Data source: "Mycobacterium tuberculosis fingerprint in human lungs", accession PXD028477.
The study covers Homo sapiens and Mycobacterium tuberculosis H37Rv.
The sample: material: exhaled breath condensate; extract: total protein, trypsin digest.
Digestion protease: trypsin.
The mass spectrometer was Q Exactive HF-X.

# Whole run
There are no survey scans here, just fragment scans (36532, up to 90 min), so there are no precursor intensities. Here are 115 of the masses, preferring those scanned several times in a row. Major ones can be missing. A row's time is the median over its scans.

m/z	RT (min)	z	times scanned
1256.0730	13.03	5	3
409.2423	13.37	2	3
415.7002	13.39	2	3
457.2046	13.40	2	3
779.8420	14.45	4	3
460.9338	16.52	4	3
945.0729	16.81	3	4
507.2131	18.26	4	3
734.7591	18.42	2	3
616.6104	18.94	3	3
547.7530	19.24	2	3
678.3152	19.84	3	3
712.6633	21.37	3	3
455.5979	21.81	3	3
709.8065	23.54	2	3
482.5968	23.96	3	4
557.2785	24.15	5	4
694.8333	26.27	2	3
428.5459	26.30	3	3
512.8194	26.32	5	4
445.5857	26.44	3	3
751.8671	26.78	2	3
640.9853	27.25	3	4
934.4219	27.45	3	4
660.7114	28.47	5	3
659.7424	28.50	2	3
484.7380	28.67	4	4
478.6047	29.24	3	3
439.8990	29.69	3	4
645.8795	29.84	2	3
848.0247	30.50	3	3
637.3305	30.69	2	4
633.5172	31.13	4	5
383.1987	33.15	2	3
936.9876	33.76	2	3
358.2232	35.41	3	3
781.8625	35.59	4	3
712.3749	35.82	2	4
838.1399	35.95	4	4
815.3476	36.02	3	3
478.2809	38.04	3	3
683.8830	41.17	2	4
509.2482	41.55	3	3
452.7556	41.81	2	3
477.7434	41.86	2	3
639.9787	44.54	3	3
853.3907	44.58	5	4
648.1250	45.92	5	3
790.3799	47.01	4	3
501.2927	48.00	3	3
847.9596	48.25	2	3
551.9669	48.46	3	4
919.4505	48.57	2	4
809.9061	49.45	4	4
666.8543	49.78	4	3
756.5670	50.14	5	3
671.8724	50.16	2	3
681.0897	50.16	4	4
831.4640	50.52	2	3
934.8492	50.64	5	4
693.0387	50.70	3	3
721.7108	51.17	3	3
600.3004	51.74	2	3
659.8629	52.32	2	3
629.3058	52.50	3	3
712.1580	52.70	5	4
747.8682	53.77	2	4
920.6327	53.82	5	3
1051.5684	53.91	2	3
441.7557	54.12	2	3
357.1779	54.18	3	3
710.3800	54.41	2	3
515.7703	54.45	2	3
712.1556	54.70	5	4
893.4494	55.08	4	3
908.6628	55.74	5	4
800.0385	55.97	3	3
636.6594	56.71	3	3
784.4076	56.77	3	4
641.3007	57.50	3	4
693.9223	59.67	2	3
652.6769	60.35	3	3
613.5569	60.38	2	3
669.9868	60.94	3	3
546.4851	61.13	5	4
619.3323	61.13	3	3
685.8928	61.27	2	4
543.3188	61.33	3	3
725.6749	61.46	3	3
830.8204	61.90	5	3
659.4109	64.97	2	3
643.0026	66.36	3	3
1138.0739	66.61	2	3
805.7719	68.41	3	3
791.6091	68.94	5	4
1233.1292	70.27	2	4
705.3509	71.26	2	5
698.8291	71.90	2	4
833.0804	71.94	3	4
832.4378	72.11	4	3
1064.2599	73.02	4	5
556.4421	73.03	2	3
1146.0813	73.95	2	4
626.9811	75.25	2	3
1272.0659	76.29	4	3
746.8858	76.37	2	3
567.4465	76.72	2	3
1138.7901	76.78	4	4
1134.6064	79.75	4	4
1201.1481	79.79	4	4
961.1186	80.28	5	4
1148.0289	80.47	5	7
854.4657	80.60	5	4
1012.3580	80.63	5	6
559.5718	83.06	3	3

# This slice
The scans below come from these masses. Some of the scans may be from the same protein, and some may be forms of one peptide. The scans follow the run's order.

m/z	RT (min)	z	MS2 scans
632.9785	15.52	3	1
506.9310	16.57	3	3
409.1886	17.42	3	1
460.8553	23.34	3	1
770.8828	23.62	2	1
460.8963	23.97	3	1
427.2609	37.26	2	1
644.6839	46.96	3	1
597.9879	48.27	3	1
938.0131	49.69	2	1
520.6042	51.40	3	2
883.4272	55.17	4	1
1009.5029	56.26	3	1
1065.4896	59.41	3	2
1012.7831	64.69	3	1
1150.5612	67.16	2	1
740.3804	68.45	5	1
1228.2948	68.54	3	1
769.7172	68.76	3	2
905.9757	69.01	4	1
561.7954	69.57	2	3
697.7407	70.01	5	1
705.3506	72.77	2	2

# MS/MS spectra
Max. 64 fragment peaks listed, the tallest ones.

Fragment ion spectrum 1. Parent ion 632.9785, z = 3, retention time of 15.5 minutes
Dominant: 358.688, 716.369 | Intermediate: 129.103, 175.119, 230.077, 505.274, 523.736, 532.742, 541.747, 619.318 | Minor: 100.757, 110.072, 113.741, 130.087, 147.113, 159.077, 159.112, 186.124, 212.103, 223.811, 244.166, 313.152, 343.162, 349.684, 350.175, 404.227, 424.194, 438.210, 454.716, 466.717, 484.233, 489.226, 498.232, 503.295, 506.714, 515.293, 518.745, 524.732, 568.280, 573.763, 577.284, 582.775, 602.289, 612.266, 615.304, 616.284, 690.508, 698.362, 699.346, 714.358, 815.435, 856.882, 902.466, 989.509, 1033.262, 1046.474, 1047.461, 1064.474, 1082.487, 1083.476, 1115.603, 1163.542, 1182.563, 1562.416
Peptide: DNLQHK[Carbamidomethyl]DSSVPNTGTAR (45%); DNLQH[Carbamidomethyl]KDSSVPNTGTAR (25%)
From: Complement C5 (C5, P01031), if the peptide is right
What each peak is (top candidate):
mz,ion
175.119,y1
404.227,y4
505.274,y5
619.318,y6
716.369,y7
358.688,y7 2+
815.435,y8
902.466,y9
989.509,y10
230.077,b2
343.162,b3
454.716,b7 2+
498.232,b8 2+
1082.487,b9
541.747,b9 2+
602.289,y6-NH3
698.362,y7-H2O
699.346,y7-NH3
349.684,y7-H2O 2+
350.175,y7-NH3 2+
489.226,b8-H2O 2+
1064.474,b9-H2O
532.742,b9-H2O 2+
1163.542,b10-H2O
159.077,internal TG
212.103,internal PN
313.152,internal PNT
438.210,internal HK[Carbamidomethyl]D
110.072,imm. H

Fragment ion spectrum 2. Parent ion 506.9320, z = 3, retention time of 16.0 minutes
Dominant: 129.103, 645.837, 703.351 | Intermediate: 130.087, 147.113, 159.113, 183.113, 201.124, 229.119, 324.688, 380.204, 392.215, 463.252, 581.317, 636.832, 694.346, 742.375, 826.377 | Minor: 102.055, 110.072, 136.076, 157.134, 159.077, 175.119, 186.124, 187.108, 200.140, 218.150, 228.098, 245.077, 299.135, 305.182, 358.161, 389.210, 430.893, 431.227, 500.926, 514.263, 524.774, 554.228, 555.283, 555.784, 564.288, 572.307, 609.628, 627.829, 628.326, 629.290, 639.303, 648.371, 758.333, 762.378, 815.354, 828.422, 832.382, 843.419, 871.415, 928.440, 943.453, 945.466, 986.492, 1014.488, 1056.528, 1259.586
Peptide: LDELRDEGKASSAK (99%)
From: Albumin (ALB, P02768)
What each peak is:
mz,ion
147.113,y1
218.150,y2
305.182,y3
392.215,y4
463.252,y5
648.371,y7
324.688,y7 2+
389.210,y8 2+
524.774,y10 2+
581.317,y11 2+
645.837,y12 2+
430.893,y12 3+
703.351,y13 2+
229.119,b2
358.161,b3
742.375,b6
871.415,b7
928.440,b8
1056.528,b9
564.288,b10 2+
129.103,y1-H2O
130.087,y1-NH3
200.140,y2-H2O
380.204,y8-H2O 2+
572.307,y11-H2O 2+
636.832,y12-H2O 2+
694.346,y13-H2O 2+
555.283,b10-H2O 2+
201.124,a2
843.419,a7
500.926,parent-H2O 3+
159.077,internal AS
186.124,internal GK
245.077,internal DE
514.263,internal DELR
102.055,imm. E
431.227,y12 3+ 13C
555.784,b10-H2O 2+ 13C

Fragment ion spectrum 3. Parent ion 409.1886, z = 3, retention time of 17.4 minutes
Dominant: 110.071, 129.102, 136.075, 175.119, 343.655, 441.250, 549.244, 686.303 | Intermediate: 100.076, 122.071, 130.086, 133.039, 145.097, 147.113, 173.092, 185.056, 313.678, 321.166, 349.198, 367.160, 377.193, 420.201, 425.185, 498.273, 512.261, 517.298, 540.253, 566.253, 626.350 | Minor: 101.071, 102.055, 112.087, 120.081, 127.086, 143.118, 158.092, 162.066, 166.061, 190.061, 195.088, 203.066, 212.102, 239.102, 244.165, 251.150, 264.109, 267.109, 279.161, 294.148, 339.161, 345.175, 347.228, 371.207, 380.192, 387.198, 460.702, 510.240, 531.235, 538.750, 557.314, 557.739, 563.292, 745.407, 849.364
Peptide: [Formyl]-HGGLFHENMR (65%)
From: Complement factor H-related protein 3 (CFHR3, Q02985), if the peptide is right
What each peak is:
mz,ion
175.119,y1
420.201,y3
549.244,y4
686.303,y5
343.655,y5 2+
166.061,b1
540.253,b5
339.161,b6 2+
460.702,b8 2+
158.092,y1-NH3
531.235,y4-H2O
195.088,a2
512.261,a5
102.055,imm. E
110.071,imm. H
112.087,imm. R-NH3
120.081,imm. F

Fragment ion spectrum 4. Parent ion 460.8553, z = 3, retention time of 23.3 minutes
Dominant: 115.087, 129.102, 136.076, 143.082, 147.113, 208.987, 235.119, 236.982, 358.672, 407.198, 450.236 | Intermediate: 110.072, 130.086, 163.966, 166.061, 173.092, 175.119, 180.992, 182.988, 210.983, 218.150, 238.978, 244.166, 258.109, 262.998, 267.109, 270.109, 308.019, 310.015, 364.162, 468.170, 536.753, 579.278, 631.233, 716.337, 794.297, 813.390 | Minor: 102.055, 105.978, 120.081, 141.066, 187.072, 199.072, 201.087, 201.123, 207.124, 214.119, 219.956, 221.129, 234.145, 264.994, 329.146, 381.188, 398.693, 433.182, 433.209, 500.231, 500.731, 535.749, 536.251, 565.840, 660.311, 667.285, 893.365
Peptide: AEDTAVYYC[Cysteinyl]AR (40%)
From: Immunoglobulin alpha-2 heavy chain (P0DOX2) (or a close relative), if the peptide is right
What each peak is:
mz,ion
175.119,y1
468.170,y3
631.233,y4
794.297,y5
893.365,y6
201.087,b2
173.092,a2
102.055,imm. E
136.076,imm. Y

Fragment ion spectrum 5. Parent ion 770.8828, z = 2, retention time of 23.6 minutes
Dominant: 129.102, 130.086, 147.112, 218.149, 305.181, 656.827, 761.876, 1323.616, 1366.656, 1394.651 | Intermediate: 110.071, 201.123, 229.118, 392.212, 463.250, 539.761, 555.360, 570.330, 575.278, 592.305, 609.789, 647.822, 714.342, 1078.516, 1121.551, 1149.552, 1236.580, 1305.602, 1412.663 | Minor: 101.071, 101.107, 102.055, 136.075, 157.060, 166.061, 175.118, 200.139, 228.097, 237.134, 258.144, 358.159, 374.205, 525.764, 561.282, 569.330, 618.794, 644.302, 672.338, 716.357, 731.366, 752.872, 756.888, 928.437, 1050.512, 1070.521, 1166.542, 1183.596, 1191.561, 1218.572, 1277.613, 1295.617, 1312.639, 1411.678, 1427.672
Relative to scan 2, this peptide measures about 21.98 Da heavier. Recurring here: scan 2's b2, b3, y1, y2, y3, y4 and y5. Moved by the same mass, divided by the ion's charge: scan 2's b9 to 1078.516, b10 2+ to 575.278, y11 2+ to 592.305, y12 2+ to 656.827, y13 2+ to 714.342.
Peptide: LDELRDEGKASSAK, carrying a sodium ion in place of a proton (+21.982 Da) at an undetermined site (90%)
From: Albumin (ALB, P02768)
What each peak is:
mz,ion
147.112,y1
218.149,y2
305.181,y3
392.212,y4
463.250,y5
1070.521,y10
1183.596,y11
592.305,y11 2+
1312.639,y12
656.827,y12 2+
1427.672,y13
714.342,y13 2+
229.118,b2
358.159,b3
1078.516,b9
539.761,b9 2+
1149.552,b10
575.278,b10 2+
1236.580,b11
618.794,b11 2+
1323.616,b12
1394.651,b13
129.102,y1-H2O
130.086,y1-NH3
200.139,y2-H2O
374.205,y4-H2O
1295.617,y12-NH3
647.822,y12-H2O 2+
1218.572,b11-H2O
609.789,b11-H2O 2+
1305.602,b12-H2O
201.123,a2
1050.512,a9
1121.551,a10
1366.656,a13
761.876,parent-H2O 2+
101.107,imm. K
102.055,imm. E

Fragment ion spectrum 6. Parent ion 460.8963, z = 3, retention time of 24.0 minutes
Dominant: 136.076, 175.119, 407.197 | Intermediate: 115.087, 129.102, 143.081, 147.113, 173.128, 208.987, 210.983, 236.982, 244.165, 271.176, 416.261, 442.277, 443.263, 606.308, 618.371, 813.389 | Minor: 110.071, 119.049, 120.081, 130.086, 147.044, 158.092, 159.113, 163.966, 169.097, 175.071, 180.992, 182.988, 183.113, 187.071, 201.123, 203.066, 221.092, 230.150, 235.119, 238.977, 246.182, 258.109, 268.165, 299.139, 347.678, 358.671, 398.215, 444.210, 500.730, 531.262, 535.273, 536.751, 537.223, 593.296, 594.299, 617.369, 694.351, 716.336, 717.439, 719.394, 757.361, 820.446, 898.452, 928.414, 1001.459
Peptide: YGVYSYIHHNK (99%)
From: Mannan-binding lectin serine protease 1 (MASP1, P48740)
What each peak is:
mz,ion
147.113,y1
398.215,y3
535.273,y4
898.452,y7
531.262,y8 2+
221.092,b2
129.102,y1-H2O
130.086,y1-NH3
110.071,imm. H
136.076,imm. Y

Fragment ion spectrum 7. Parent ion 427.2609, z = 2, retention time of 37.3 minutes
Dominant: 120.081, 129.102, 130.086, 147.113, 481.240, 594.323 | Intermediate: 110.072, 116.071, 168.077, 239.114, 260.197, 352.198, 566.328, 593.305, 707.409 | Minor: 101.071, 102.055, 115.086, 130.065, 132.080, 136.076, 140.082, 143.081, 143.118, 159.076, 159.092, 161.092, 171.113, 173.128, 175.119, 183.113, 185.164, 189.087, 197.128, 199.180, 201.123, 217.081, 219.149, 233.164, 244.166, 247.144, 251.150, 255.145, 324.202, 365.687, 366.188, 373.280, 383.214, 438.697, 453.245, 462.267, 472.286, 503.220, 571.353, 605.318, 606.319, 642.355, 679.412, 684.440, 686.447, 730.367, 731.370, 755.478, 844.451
Peptide: HTIEILK (90%)
From: ATP-dependent Clp protease ATP-binding subunit ClpC1 (clpC1, P9WPC9, Mycobacterium tuberculosis)
What each peak is:
mz,ion
147.113,y1
260.197,y2
373.280,y3
239.114,b2
352.198,b3
481.240,b4
594.323,b5
707.409,b6
129.102,y1-H2O
130.086,y1-NH3
324.202,a3
453.245,a4
566.328,a5
679.412,a6
102.055,imm. E
110.072,imm. H

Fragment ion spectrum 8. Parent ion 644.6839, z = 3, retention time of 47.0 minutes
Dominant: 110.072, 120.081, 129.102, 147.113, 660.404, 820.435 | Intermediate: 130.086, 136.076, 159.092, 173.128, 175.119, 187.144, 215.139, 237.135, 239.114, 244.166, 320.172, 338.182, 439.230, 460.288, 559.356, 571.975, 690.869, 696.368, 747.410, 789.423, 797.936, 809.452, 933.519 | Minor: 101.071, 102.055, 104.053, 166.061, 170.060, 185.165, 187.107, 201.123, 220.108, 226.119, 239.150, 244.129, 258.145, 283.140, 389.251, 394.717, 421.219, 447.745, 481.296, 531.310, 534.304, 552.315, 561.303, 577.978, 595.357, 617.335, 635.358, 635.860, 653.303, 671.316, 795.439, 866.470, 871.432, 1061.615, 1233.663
Peptide: SLHTLFGDKLC[Carbamidomethyl]TVATLR (99%)
From: Albumin (ALB, P02768)
What each peak is:
mz,ion
175.119,y1
389.251,y3
460.288,y4
559.356,y5
660.404,y6
820.435,y7
933.519,y8
1061.615,y9
531.310,y9 2+
1233.663,y11
617.335,y11 2+
690.869,y12 2+
747.410,y13 2+
797.936,y14 2+
866.470,y15 2+
577.978,y15 3+
201.123,b2
338.182,b3
439.230,b4
552.315,b5
871.432,b8
789.423,y14-NH3 2+
320.172,b3-H2O
421.219,b4-H2O
534.304,b5-H2O
173.128,a2
187.144,internal TL-CO
215.139,internal TL
239.114,internal HT
244.129,internal DK
110.072,imm. H
120.081,imm. F

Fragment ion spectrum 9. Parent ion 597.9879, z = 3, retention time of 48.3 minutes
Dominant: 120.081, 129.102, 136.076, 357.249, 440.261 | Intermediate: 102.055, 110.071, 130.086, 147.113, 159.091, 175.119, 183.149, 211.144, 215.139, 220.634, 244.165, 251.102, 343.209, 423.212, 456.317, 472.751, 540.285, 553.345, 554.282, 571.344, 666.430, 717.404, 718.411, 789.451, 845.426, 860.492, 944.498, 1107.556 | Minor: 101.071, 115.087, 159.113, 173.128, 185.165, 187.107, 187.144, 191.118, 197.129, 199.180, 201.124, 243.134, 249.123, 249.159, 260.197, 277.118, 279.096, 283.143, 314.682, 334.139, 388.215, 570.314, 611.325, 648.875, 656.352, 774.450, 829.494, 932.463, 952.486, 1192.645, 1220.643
Peptide: KHNLYFEAAFDVPLK (99%)
From: Biotinidase (BTD, P43251)
What each peak is:
mz,ion
147.113,y1
260.197,y2
357.249,y3
456.317,y4
571.344,y5
718.411,y6
789.451,y7
860.492,y8
656.352,b5
932.463,b7
129.102,y1-H2O
130.086,y1-NH3
183.149,internal PL-CO
197.129,internal VP
211.144,internal PL
249.123,internal FE-CO
277.118,internal FE
334.139,internal AFD
102.055,imm. E
110.071,imm. H
120.081,imm. F
136.076,imm. Y

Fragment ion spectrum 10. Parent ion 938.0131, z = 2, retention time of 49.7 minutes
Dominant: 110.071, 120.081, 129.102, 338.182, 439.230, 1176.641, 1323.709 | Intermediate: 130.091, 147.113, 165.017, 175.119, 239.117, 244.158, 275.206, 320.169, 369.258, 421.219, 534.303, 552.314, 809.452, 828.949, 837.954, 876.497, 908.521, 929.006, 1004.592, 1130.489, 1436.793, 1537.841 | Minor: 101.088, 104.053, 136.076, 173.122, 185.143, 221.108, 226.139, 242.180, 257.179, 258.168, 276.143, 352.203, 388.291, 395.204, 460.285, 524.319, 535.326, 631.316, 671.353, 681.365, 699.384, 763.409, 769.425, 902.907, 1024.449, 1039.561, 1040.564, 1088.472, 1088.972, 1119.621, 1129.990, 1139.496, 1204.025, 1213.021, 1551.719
Compared with scan 8, the neutral mass is about 57.02 Da lighter. The peaks in common include that scan's b3, b4, b5, y1 and y4. Moved by the same mass, divided by the ion's charge: that scan's y7 to 763.409, y8 to 876.497, y9 to 1004.592, y11 to 1176.641, y14 2+ to 769.425.
Peptide: SLHTLFGDKLCTVATLR (99%)
From: Albumin (ALB, P02768)
What each peak is:
mz,ion
175.119,y1
460.285,y4
763.409,y7
876.497,y8
1004.592,y9
1119.621,y10
1176.641,y11
1323.709,y12
1436.793,y13
1537.841,y14
769.425,y14 2+
837.954,y15 2+
338.182,b3
439.230,b4
552.314,b5
699.384,b6
828.949,y15-H2O 2+
320.169,b3-H2O
421.219,b4-H2O
534.303,b5-H2O
524.319,a5
929.006,parent-H2O 2+
110.071,imm. H
120.081,imm. F

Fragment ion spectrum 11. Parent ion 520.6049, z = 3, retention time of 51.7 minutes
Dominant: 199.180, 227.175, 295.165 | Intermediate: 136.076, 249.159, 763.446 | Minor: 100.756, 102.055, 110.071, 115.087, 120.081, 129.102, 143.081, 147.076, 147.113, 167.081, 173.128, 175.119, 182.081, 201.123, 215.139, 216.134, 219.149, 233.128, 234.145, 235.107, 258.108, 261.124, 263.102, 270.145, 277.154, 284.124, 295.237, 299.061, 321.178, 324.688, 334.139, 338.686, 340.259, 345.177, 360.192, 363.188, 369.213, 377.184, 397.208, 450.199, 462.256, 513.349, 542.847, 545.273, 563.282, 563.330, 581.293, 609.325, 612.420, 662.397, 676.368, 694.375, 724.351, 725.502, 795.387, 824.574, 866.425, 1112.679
Peptide: PADLPSLAADFVESK (99%)
From: Albumin (ALB, P02768)
What each peak is:
mz,ion
147.113,y1
234.145,y2
363.188,y3
462.256,y4
609.325,y5
724.351,y6
795.387,y7
866.425,y8
284.124,b3
397.208,b4
581.293,b6
694.375,b7
129.102,y1-H2O
216.134,y2-H2O
345.177,y3-H2O
563.282,b6-H2O
676.368,b7-H2O
369.213,a4
102.055,imm. E
120.081,imm. F

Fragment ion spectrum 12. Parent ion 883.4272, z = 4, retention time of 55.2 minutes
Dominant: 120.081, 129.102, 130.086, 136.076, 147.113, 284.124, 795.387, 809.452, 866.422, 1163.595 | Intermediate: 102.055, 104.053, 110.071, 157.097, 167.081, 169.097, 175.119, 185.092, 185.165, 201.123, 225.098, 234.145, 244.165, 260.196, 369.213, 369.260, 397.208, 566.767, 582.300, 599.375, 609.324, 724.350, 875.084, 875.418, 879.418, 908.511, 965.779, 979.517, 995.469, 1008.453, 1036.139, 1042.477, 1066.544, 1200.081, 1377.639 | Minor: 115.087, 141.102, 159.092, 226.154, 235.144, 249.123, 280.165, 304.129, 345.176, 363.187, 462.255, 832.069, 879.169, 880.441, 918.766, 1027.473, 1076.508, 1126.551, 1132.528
Peptide: DDNPNLPRLVRPEVDVM[Oxidation]CTAFHDNEETFLK (55%)
From: Albumin (ALB, P02768), if the peptide is right
What each peak is:
mz,ion
147.113,y1
260.196,y2
880.441,y7
995.469,y8
1132.528,y9
566.767,y9 2+
1126.551,b20 2+
1200.081,b21 2+
1008.453,b26 3+
129.102,y1-H2O
130.086,y1-NH3
879.169,parent-NH3 4+
369.260,internal RLV
102.055,imm. E
104.053,imm. M
110.071,imm. H
120.081,imm. F
879.418,parent-NH3 4+ 13C

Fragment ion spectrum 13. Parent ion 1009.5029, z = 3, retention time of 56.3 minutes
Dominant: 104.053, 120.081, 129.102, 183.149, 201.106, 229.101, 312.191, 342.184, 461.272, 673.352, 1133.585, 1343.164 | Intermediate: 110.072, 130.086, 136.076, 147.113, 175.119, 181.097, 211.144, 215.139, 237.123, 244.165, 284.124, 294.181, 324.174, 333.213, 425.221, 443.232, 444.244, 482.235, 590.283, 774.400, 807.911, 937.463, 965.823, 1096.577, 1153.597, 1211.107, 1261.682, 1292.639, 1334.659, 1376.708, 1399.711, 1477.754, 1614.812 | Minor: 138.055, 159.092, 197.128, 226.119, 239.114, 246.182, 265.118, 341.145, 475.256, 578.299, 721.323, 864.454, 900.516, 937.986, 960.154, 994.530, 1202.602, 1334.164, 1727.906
Peptide: MPITYDNGFLFIHTDKPVYTPDQSVK (99%)
From: Complement C5 (C5, P01031)
What each peak is:
mz,ion
147.113,y1
246.182,y2
333.213,y3
461.272,y4
673.352,y6
774.400,y7
937.463,y8
1133.585,y10
1261.682,y11
1376.708,y12
1477.754,y13
1614.812,y14
807.911,y14 2+
1727.906,y15
864.454,y15 2+
937.986,y16 2+
994.530,y17 2+
1096.577,y19 2+
1153.597,y20 2+
1211.107,y21 2+
1292.639,y22 2+
1343.164,y23 2+
1399.711,y24 2+
965.823,y25 3+
229.101,b2
342.184,b3
443.232,b4
721.323,b6
129.102,y1-H2O
130.086,y1-NH3
444.244,y4-NH3
1202.602,y21-NH3 2+
1334.164,y23-H2O 2+
1334.659,y23-NH3 2+
324.174,b3-H2O
425.221,b4-H2O
201.106,a2
183.149,internal PI-CO
197.128,internal PV
211.144,internal PI
215.139,internal IT
237.123,internal TY-CO
239.114,internal HT
265.118,internal TY
294.181,internal PIT-H2O
312.191,internal PIT
341.145,internal PDQ
475.256,internal PITY
482.235,internal HTDK
590.283,internal PITYD
104.053,imm. M
110.072,imm. H
120.081,imm. F
136.076,imm. Y

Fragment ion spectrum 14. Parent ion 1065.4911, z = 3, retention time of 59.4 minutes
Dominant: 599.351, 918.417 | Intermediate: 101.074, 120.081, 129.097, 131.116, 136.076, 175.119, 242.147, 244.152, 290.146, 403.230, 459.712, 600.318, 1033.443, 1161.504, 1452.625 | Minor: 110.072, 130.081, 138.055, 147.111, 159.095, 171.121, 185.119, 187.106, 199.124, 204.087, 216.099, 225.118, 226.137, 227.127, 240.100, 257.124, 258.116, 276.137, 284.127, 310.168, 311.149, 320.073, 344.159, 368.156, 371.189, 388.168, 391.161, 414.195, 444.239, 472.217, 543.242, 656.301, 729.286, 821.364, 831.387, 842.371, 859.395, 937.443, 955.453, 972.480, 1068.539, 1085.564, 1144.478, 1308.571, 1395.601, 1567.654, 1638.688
Peptide: LQETSNWLLSQQQADGSFQDPC[Cysteinyl]PVLDR (90%)
From: Complement C4-A (C4A, P0C0L4)
What each peak is:
mz,ion
175.119,y1
290.146,y2
403.230,y3
599.351,y5
821.364,y6
918.417,y7
459.712,y7 2+
1033.443,y8
1161.504,y9
1308.571,y10
1395.601,y11
1452.625,y12
1567.654,y13
1638.688,y14
242.147,b2
371.189,b3
859.395,b7
972.480,b8
1085.564,b9
1144.478,y9-NH3
842.371,b7-NH3
955.453,b8-NH3
1068.539,b9-NH3
216.099,internal SQ
257.124,internal QQ
320.073,internal PC[Cysteinyl]
344.159,internal SQQ
391.161,internal FQD
472.217,internal SQQQ
120.081,imm. F

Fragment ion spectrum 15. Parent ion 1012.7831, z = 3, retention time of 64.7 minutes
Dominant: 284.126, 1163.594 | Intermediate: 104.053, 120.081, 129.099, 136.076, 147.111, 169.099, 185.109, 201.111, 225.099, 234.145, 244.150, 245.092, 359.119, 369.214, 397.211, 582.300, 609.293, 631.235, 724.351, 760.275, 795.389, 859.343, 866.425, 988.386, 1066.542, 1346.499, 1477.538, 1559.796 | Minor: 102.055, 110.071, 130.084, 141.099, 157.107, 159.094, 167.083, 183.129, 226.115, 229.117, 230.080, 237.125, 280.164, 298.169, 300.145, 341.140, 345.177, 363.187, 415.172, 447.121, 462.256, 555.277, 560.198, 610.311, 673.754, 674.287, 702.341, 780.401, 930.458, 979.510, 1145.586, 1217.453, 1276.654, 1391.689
Compared with scan 11, this peptide measures about 1476.53 Da heavier. The peaks in common include scan 11's y1, y2, y3, y4, y6, y7 and y8.
Peptide: SHC[Cysteinyl]IAEVENDEMPADLPSLAADFVESK (85%)
From: Albumin (ALB, P02768)
What each peak is:
mz,ion
147.111,y1
234.145,y2
363.187,y3
462.256,y4
724.351,y6
795.389,y7
866.425,y8
979.510,y9
1066.542,y10
1163.594,y11
582.300,y11 2+
1559.796,y15
780.401,y15 2+
225.099,b2
560.198,b4
631.235,b5
760.275,b6
859.343,b7
988.386,b8
1217.453,b10
1346.499,b11
673.754,b11 2+
1477.538,b12
130.084,y1-NH3
345.177,y3-H2O
1145.586,y11-H2O
169.099,internal PA
229.117,internal EV
284.126,internal PAD
359.119,internal END
369.214,internal PSLA
397.211,internal PADL
555.277,internal PSLAAD
102.055,imm. E
104.053,imm. M
110.071,imm. H
120.081,imm. F

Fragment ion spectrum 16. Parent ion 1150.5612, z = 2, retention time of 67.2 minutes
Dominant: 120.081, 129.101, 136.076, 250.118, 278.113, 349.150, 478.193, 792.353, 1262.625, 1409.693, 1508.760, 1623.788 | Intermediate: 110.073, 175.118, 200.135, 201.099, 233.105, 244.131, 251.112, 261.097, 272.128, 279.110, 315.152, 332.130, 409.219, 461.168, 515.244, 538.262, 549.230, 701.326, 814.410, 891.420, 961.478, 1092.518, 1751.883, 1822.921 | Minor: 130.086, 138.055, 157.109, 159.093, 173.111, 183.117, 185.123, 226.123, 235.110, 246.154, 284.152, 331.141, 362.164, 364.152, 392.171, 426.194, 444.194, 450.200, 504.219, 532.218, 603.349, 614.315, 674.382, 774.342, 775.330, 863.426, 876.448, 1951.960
Peptide: NYAEAKDVFLGMFLYEYAR (99%)
From: Albumin (ALB, P02768)
What each peak is:
mz,ion
175.118,y1
246.154,y2
409.219,y3
538.262,y4
701.326,y5
814.410,y6
961.478,y7
1092.518,y8
1262.625,y10
1409.693,y11
1508.760,y12
1623.788,y13
1751.883,y14
876.448,y14 2+
1822.921,y15
1951.960,y16
278.113,b2
349.150,b3
478.193,b4
549.230,b5
792.353,b7
891.420,b8
157.109,y1-H2O
331.141,b3-H2O
461.168,b4-NH3
774.342,b7-H2O
775.330,b7-NH3
250.118,a2
450.200,a4
863.426,a8
235.110,internal YA
244.131,internal KD
364.152,internal YAE
120.081,imm. F
136.076,imm. Y

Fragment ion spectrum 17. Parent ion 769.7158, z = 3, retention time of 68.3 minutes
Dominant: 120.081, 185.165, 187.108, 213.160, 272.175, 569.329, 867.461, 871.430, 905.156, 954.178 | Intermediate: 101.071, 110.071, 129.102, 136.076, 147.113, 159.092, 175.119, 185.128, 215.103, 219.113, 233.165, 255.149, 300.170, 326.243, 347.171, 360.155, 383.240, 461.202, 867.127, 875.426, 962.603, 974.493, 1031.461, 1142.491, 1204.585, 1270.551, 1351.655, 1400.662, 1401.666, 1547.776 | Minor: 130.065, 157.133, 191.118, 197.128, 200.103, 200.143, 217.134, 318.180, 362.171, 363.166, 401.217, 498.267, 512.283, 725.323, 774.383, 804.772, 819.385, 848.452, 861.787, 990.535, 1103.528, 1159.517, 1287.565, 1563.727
Peptide: WLTPFDPVFTEVDTFHLDK (99%)
From: Protein Z-dependent protease inhibitor (SERPINA10, Q9UK55)
What each peak is:
mz,ion
147.113,y1
512.283,y4
875.426,y7
974.493,y8
1103.528,y9
1351.655,y11
1547.776,y13
774.383,y13 2+
300.170,b2
401.217,b3
498.267,b4
1204.585,b10
129.102,y1-H2O
272.175,a2
360.155,internal PFD
461.202,internal TPFD
110.071,imm. H
120.081,imm. F
159.092,imm. W

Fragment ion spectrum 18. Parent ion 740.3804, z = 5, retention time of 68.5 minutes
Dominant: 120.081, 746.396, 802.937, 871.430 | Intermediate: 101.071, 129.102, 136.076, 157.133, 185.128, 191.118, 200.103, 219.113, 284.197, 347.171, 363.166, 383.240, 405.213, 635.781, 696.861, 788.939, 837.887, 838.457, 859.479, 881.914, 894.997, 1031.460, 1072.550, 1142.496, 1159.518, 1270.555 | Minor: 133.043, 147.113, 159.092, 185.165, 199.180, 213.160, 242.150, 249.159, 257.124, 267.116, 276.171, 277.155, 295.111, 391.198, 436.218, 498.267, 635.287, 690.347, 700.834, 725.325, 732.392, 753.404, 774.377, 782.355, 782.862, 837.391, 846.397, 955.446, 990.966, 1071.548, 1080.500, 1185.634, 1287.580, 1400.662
Peptide: FKDLGEENFKALVLIAFAQYLQQC[Carbamidomethyl]PFEDHVK (99%)
From: Albumin (ALB, P02768)
What each peak is:
mz,ion
147.113,y1
383.240,y3
498.267,y4
774.377,y6
871.430,y7
436.218,y7 2+
1031.460,y8
1159.518,y9
1287.580,y10
1400.662,y11
700.834,y11 2+
846.397,y13 2+
881.914,y14 2+
955.446,y15 2+
990.966,y16 2+
276.171,b2
391.198,b3
690.347,b6
1080.500,b9
696.861,b12 2+
746.396,b13 2+
802.937,b14 2+
859.479,b15 2+
894.997,b16 2+
129.102,y1-H2O
1142.496,y9-NH3
1270.555,y10-NH3
635.287,y10-H2O 2+
635.781,y10-NH3 2+
837.391,y13-H2O 2+
837.887,y13-NH3 2+
157.133,internal AL-CO
185.128,internal AL
185.165,internal LV-CO
191.118,internal AF-CO
200.103,internal AQ
213.160,internal LV
219.113,internal AF
242.150,internal LQ
249.159,internal YL-CO
257.124,internal QQ
277.155,internal YL
284.197,internal ALV
347.171,internal FAQ
363.166,internal AQY
405.213,internal QYL
725.325,internal PFEDHV
101.071,imm. Q
120.081,imm. F
133.043,imm. C(cam)
136.076,imm. Y

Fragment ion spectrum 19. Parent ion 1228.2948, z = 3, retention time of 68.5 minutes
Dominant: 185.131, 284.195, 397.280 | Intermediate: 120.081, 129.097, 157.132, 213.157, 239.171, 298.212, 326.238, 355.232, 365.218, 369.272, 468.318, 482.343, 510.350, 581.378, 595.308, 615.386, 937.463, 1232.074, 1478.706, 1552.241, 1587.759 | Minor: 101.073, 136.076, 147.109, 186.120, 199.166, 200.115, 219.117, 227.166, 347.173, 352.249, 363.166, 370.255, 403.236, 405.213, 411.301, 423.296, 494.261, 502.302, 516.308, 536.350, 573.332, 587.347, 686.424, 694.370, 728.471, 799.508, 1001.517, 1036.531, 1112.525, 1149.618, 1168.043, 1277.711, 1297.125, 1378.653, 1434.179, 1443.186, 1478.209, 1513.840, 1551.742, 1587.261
Peptide: ALVLIAFAQYLQQC[Cysteinyl]PFEDHVKLVNEVTEFAK (90%)
From: Albumin (ALB, P02768)
What each peak is:
mz,ion
365.218,y3
494.261,y4
595.308,y5
937.463,y8
1036.531,y9
1149.618,y10
1277.711,y11
1513.840,y13
1001.517,y17 2+
1112.525,y18 2+
1297.125,y21 2+
1378.653,y22 2+
1478.209,y24 2+
1551.742,y25 2+
1587.261,y26 2+
185.131,b2
284.195,b3
397.280,b4
728.471,b7
799.508,b8
1168.043,y19-NH3 2+
1232.074,y20-NH3 2+
1434.179,y23-NH3 2+
157.132,a2
298.212,internal LIA
347.173,internal FAQ
363.166,internal AQY
403.236,internal IAFA
405.213,internal QYL
120.081,imm. F
136.076,imm. Y
1478.706,y24 2+ 13C
1552.241,y25 2+ 13C
1587.759,y26 2+ 13C

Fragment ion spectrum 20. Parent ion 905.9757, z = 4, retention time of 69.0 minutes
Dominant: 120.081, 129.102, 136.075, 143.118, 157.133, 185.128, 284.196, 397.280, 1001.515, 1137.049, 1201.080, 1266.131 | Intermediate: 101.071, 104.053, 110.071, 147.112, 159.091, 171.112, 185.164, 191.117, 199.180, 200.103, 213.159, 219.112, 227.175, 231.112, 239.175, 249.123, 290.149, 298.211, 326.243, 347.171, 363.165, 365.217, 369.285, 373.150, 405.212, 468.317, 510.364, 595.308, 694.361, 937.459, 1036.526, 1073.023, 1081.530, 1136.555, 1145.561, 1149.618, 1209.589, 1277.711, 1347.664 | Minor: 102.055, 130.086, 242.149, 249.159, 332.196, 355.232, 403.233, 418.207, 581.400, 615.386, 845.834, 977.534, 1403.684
Compared with scan 19, the neutral mass is about 61.99 Da lighter. Shared peaks include that scan's b4, y3, y5, y8, y9, y10, y11 and y17 2+. Moved by the same mass, divided by the ion's charge: that scan's y18 2+ to 1081.530, y21 2+ to 1266.131, y22 2+ to 1347.664.
Peptide: ALVLIAFAQYLQQC[Carbamidomethyl]PFEDHVKLVNEVTEFAK (99%)
From: Albumin (ALB, P02768)
What each peak is:
mz,ion
147.112,y1
365.217,y3
595.308,y5
937.459,y8
1036.526,y9
1149.618,y10
1277.711,y11
1001.515,y17 2+
1081.530,y18 2+
1145.561,y19 2+
1209.589,y20 2+
1266.131,y21 2+
1347.664,y22 2+
185.128,b2
284.196,b3
397.280,b4
510.364,b5
581.400,b6
129.102,y1-H2O
130.086,y1-NH3
1073.023,y18-NH3 2+
1136.555,y19-H2O 2+
1137.049,y19-NH3 2+
1201.080,y20-NH3 2+
157.133,a2
369.285,a4
185.164,internal LV-CO
191.117,internal AF-CO
199.180,internal LI-CO
200.103,internal AQ
213.159,internal LV
219.112,internal AF
227.175,internal LI
242.149,internal LQ
290.149,internal AFA
298.211,internal LIA
326.243,internal LVL
332.196,internal IAF
347.171,internal FAQ
363.165,internal AQY
403.233,internal IAFA
405.212,internal QYL
418.207,internal AFAQ
101.071,imm. Q
102.055,imm. E
110.071,imm. H
120.081,imm. F
136.075,imm. Y

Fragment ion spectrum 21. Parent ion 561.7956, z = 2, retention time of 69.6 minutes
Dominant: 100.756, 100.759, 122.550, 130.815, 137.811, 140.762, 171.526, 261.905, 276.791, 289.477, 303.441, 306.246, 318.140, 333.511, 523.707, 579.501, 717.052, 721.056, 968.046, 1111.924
Peptide: no confident match

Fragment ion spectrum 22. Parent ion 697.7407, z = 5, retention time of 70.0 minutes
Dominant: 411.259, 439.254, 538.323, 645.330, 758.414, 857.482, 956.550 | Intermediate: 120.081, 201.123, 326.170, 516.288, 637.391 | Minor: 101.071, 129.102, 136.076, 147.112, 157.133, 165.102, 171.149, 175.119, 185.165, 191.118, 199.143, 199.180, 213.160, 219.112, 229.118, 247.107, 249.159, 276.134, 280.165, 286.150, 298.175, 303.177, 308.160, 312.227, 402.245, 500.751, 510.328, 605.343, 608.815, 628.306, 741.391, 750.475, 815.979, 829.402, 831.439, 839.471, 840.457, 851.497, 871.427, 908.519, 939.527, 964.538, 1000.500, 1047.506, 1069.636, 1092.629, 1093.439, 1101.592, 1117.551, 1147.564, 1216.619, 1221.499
Peptide: DLGEENFKALVLIAFAQYLQQC[Cysteinyl]PFEDHVK (40%)
From: Albumin (ALB, P02768), if the peptide is right
What each peak is:
mz,ion
147.112,y1
871.427,y7
1093.439,y8
1221.499,y9
229.118,b2
1117.551,b10
1216.619,b11
608.815,b11 2+
129.102,y1-H2O
201.123,a2
101.071,imm. Q
120.081,imm. F
136.076,imm. Y

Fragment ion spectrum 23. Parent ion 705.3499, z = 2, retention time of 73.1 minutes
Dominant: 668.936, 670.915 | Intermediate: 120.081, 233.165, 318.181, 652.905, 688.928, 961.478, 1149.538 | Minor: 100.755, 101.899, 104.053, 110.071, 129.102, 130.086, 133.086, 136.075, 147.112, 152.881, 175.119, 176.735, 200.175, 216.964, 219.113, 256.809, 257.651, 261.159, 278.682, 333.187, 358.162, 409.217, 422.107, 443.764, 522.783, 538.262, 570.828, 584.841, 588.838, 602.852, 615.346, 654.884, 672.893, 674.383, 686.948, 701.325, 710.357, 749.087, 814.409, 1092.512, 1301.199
Compared with scan 16, this peptide measures about 890.42 Da lighter. Recurring here: that scan's y1, y3, y4, y5, y6, y7 and y8.
Peptide: FLGMFLYEYAR (99%)
From: Albumin (ALB, P02768)
What each peak is:
mz,ion
175.119,y1
409.217,y3
538.262,y4
701.325,y5
814.409,y6
961.478,y7
1092.512,y8
1149.538,y9
261.159,b2
318.181,b3
233.165,a2
104.053,imm. M
120.081,imm. F
136.075,imm. Y

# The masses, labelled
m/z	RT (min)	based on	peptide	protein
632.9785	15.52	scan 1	DNLQHK[Carbamidomethyl]DSSVPNTGTAR (only a guess)	C5, if the peptide is right
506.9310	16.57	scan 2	LDELRDEGKASSAK	ALB
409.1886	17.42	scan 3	[Formyl]-HGGLFHENMR (uncertain)	CFHR3, if the peptide is right
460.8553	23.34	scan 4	AEDTAVYYC[Cysteinyl]AR (only a guess)	Immunoglobulin alpha-2 heavy chain (P0DOX2) (or a close relative), if the peptide is right
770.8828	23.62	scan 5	LDELRDEGKASSAK plus a sodium ion in place of a proton (+21.982 Da), site not determined	ALB
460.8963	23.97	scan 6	YGVYSYIHHNK	MASP1
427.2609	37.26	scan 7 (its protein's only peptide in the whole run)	HTIEILK	clpC1 (rests on one peptide)
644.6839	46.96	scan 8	SLHTLFGDKLC[Carbamidomethyl]TVATLR	ALB
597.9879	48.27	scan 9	KHNLYFEAAFDVPLK	BTD
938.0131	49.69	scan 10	SLHTLFGDKLCTVATLR	ALB
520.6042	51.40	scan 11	PADLPSLAADFVESK	ALB
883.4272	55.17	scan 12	DDNPNLPRLVRPEVDVM[Oxidation]CTAFHDNEETFLK (uncertain)	ALB, if the peptide is right
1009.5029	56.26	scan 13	MPITYDNGFLFIHTDKPVYTPDQSVK	C5
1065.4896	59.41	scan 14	LQETSNWLLSQQQADGSFQDPC[Cysteinyl]PVLDR	C4A
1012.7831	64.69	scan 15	SHC[Cysteinyl]IAEVENDEMPADLPSLAADFVESK	ALB
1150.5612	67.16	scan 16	NYAEAKDVFLGMFLYEYAR	ALB
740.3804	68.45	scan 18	FKDLGEENFKALVLIAFAQYLQQC[Carbamidomethyl]PFEDHVK	ALB
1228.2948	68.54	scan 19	ALVLIAFAQYLQQC[Cysteinyl]PFEDHVKLVNEVTEFAK	ALB
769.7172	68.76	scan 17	WLTPFDPVFTEVDTFHLDK	SERPINA10
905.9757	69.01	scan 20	ALVLIAFAQYLQQC[Carbamidomethyl]PFEDHVKLVNEVTEFAK	ALB
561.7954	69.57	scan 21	unknown	-
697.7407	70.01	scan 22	DLGEENFKALVLIAFAQYLQQC[Cysteinyl]PFEDHVK (only a guess)	ALB, if the peptide is right
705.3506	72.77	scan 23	FLGMFLYEYAR	ALB

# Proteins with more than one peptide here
- Scans 2, 5, 8, 10, 11, 15, 16, 18, 19, 20 and 23: 8 peptides of Albumin (ALB, P02768). These scans cover residues 35-75, 89-105, 206-219, 311-337 and 342-360 of its 609 residues. Scans 12 and 22 may belong here too.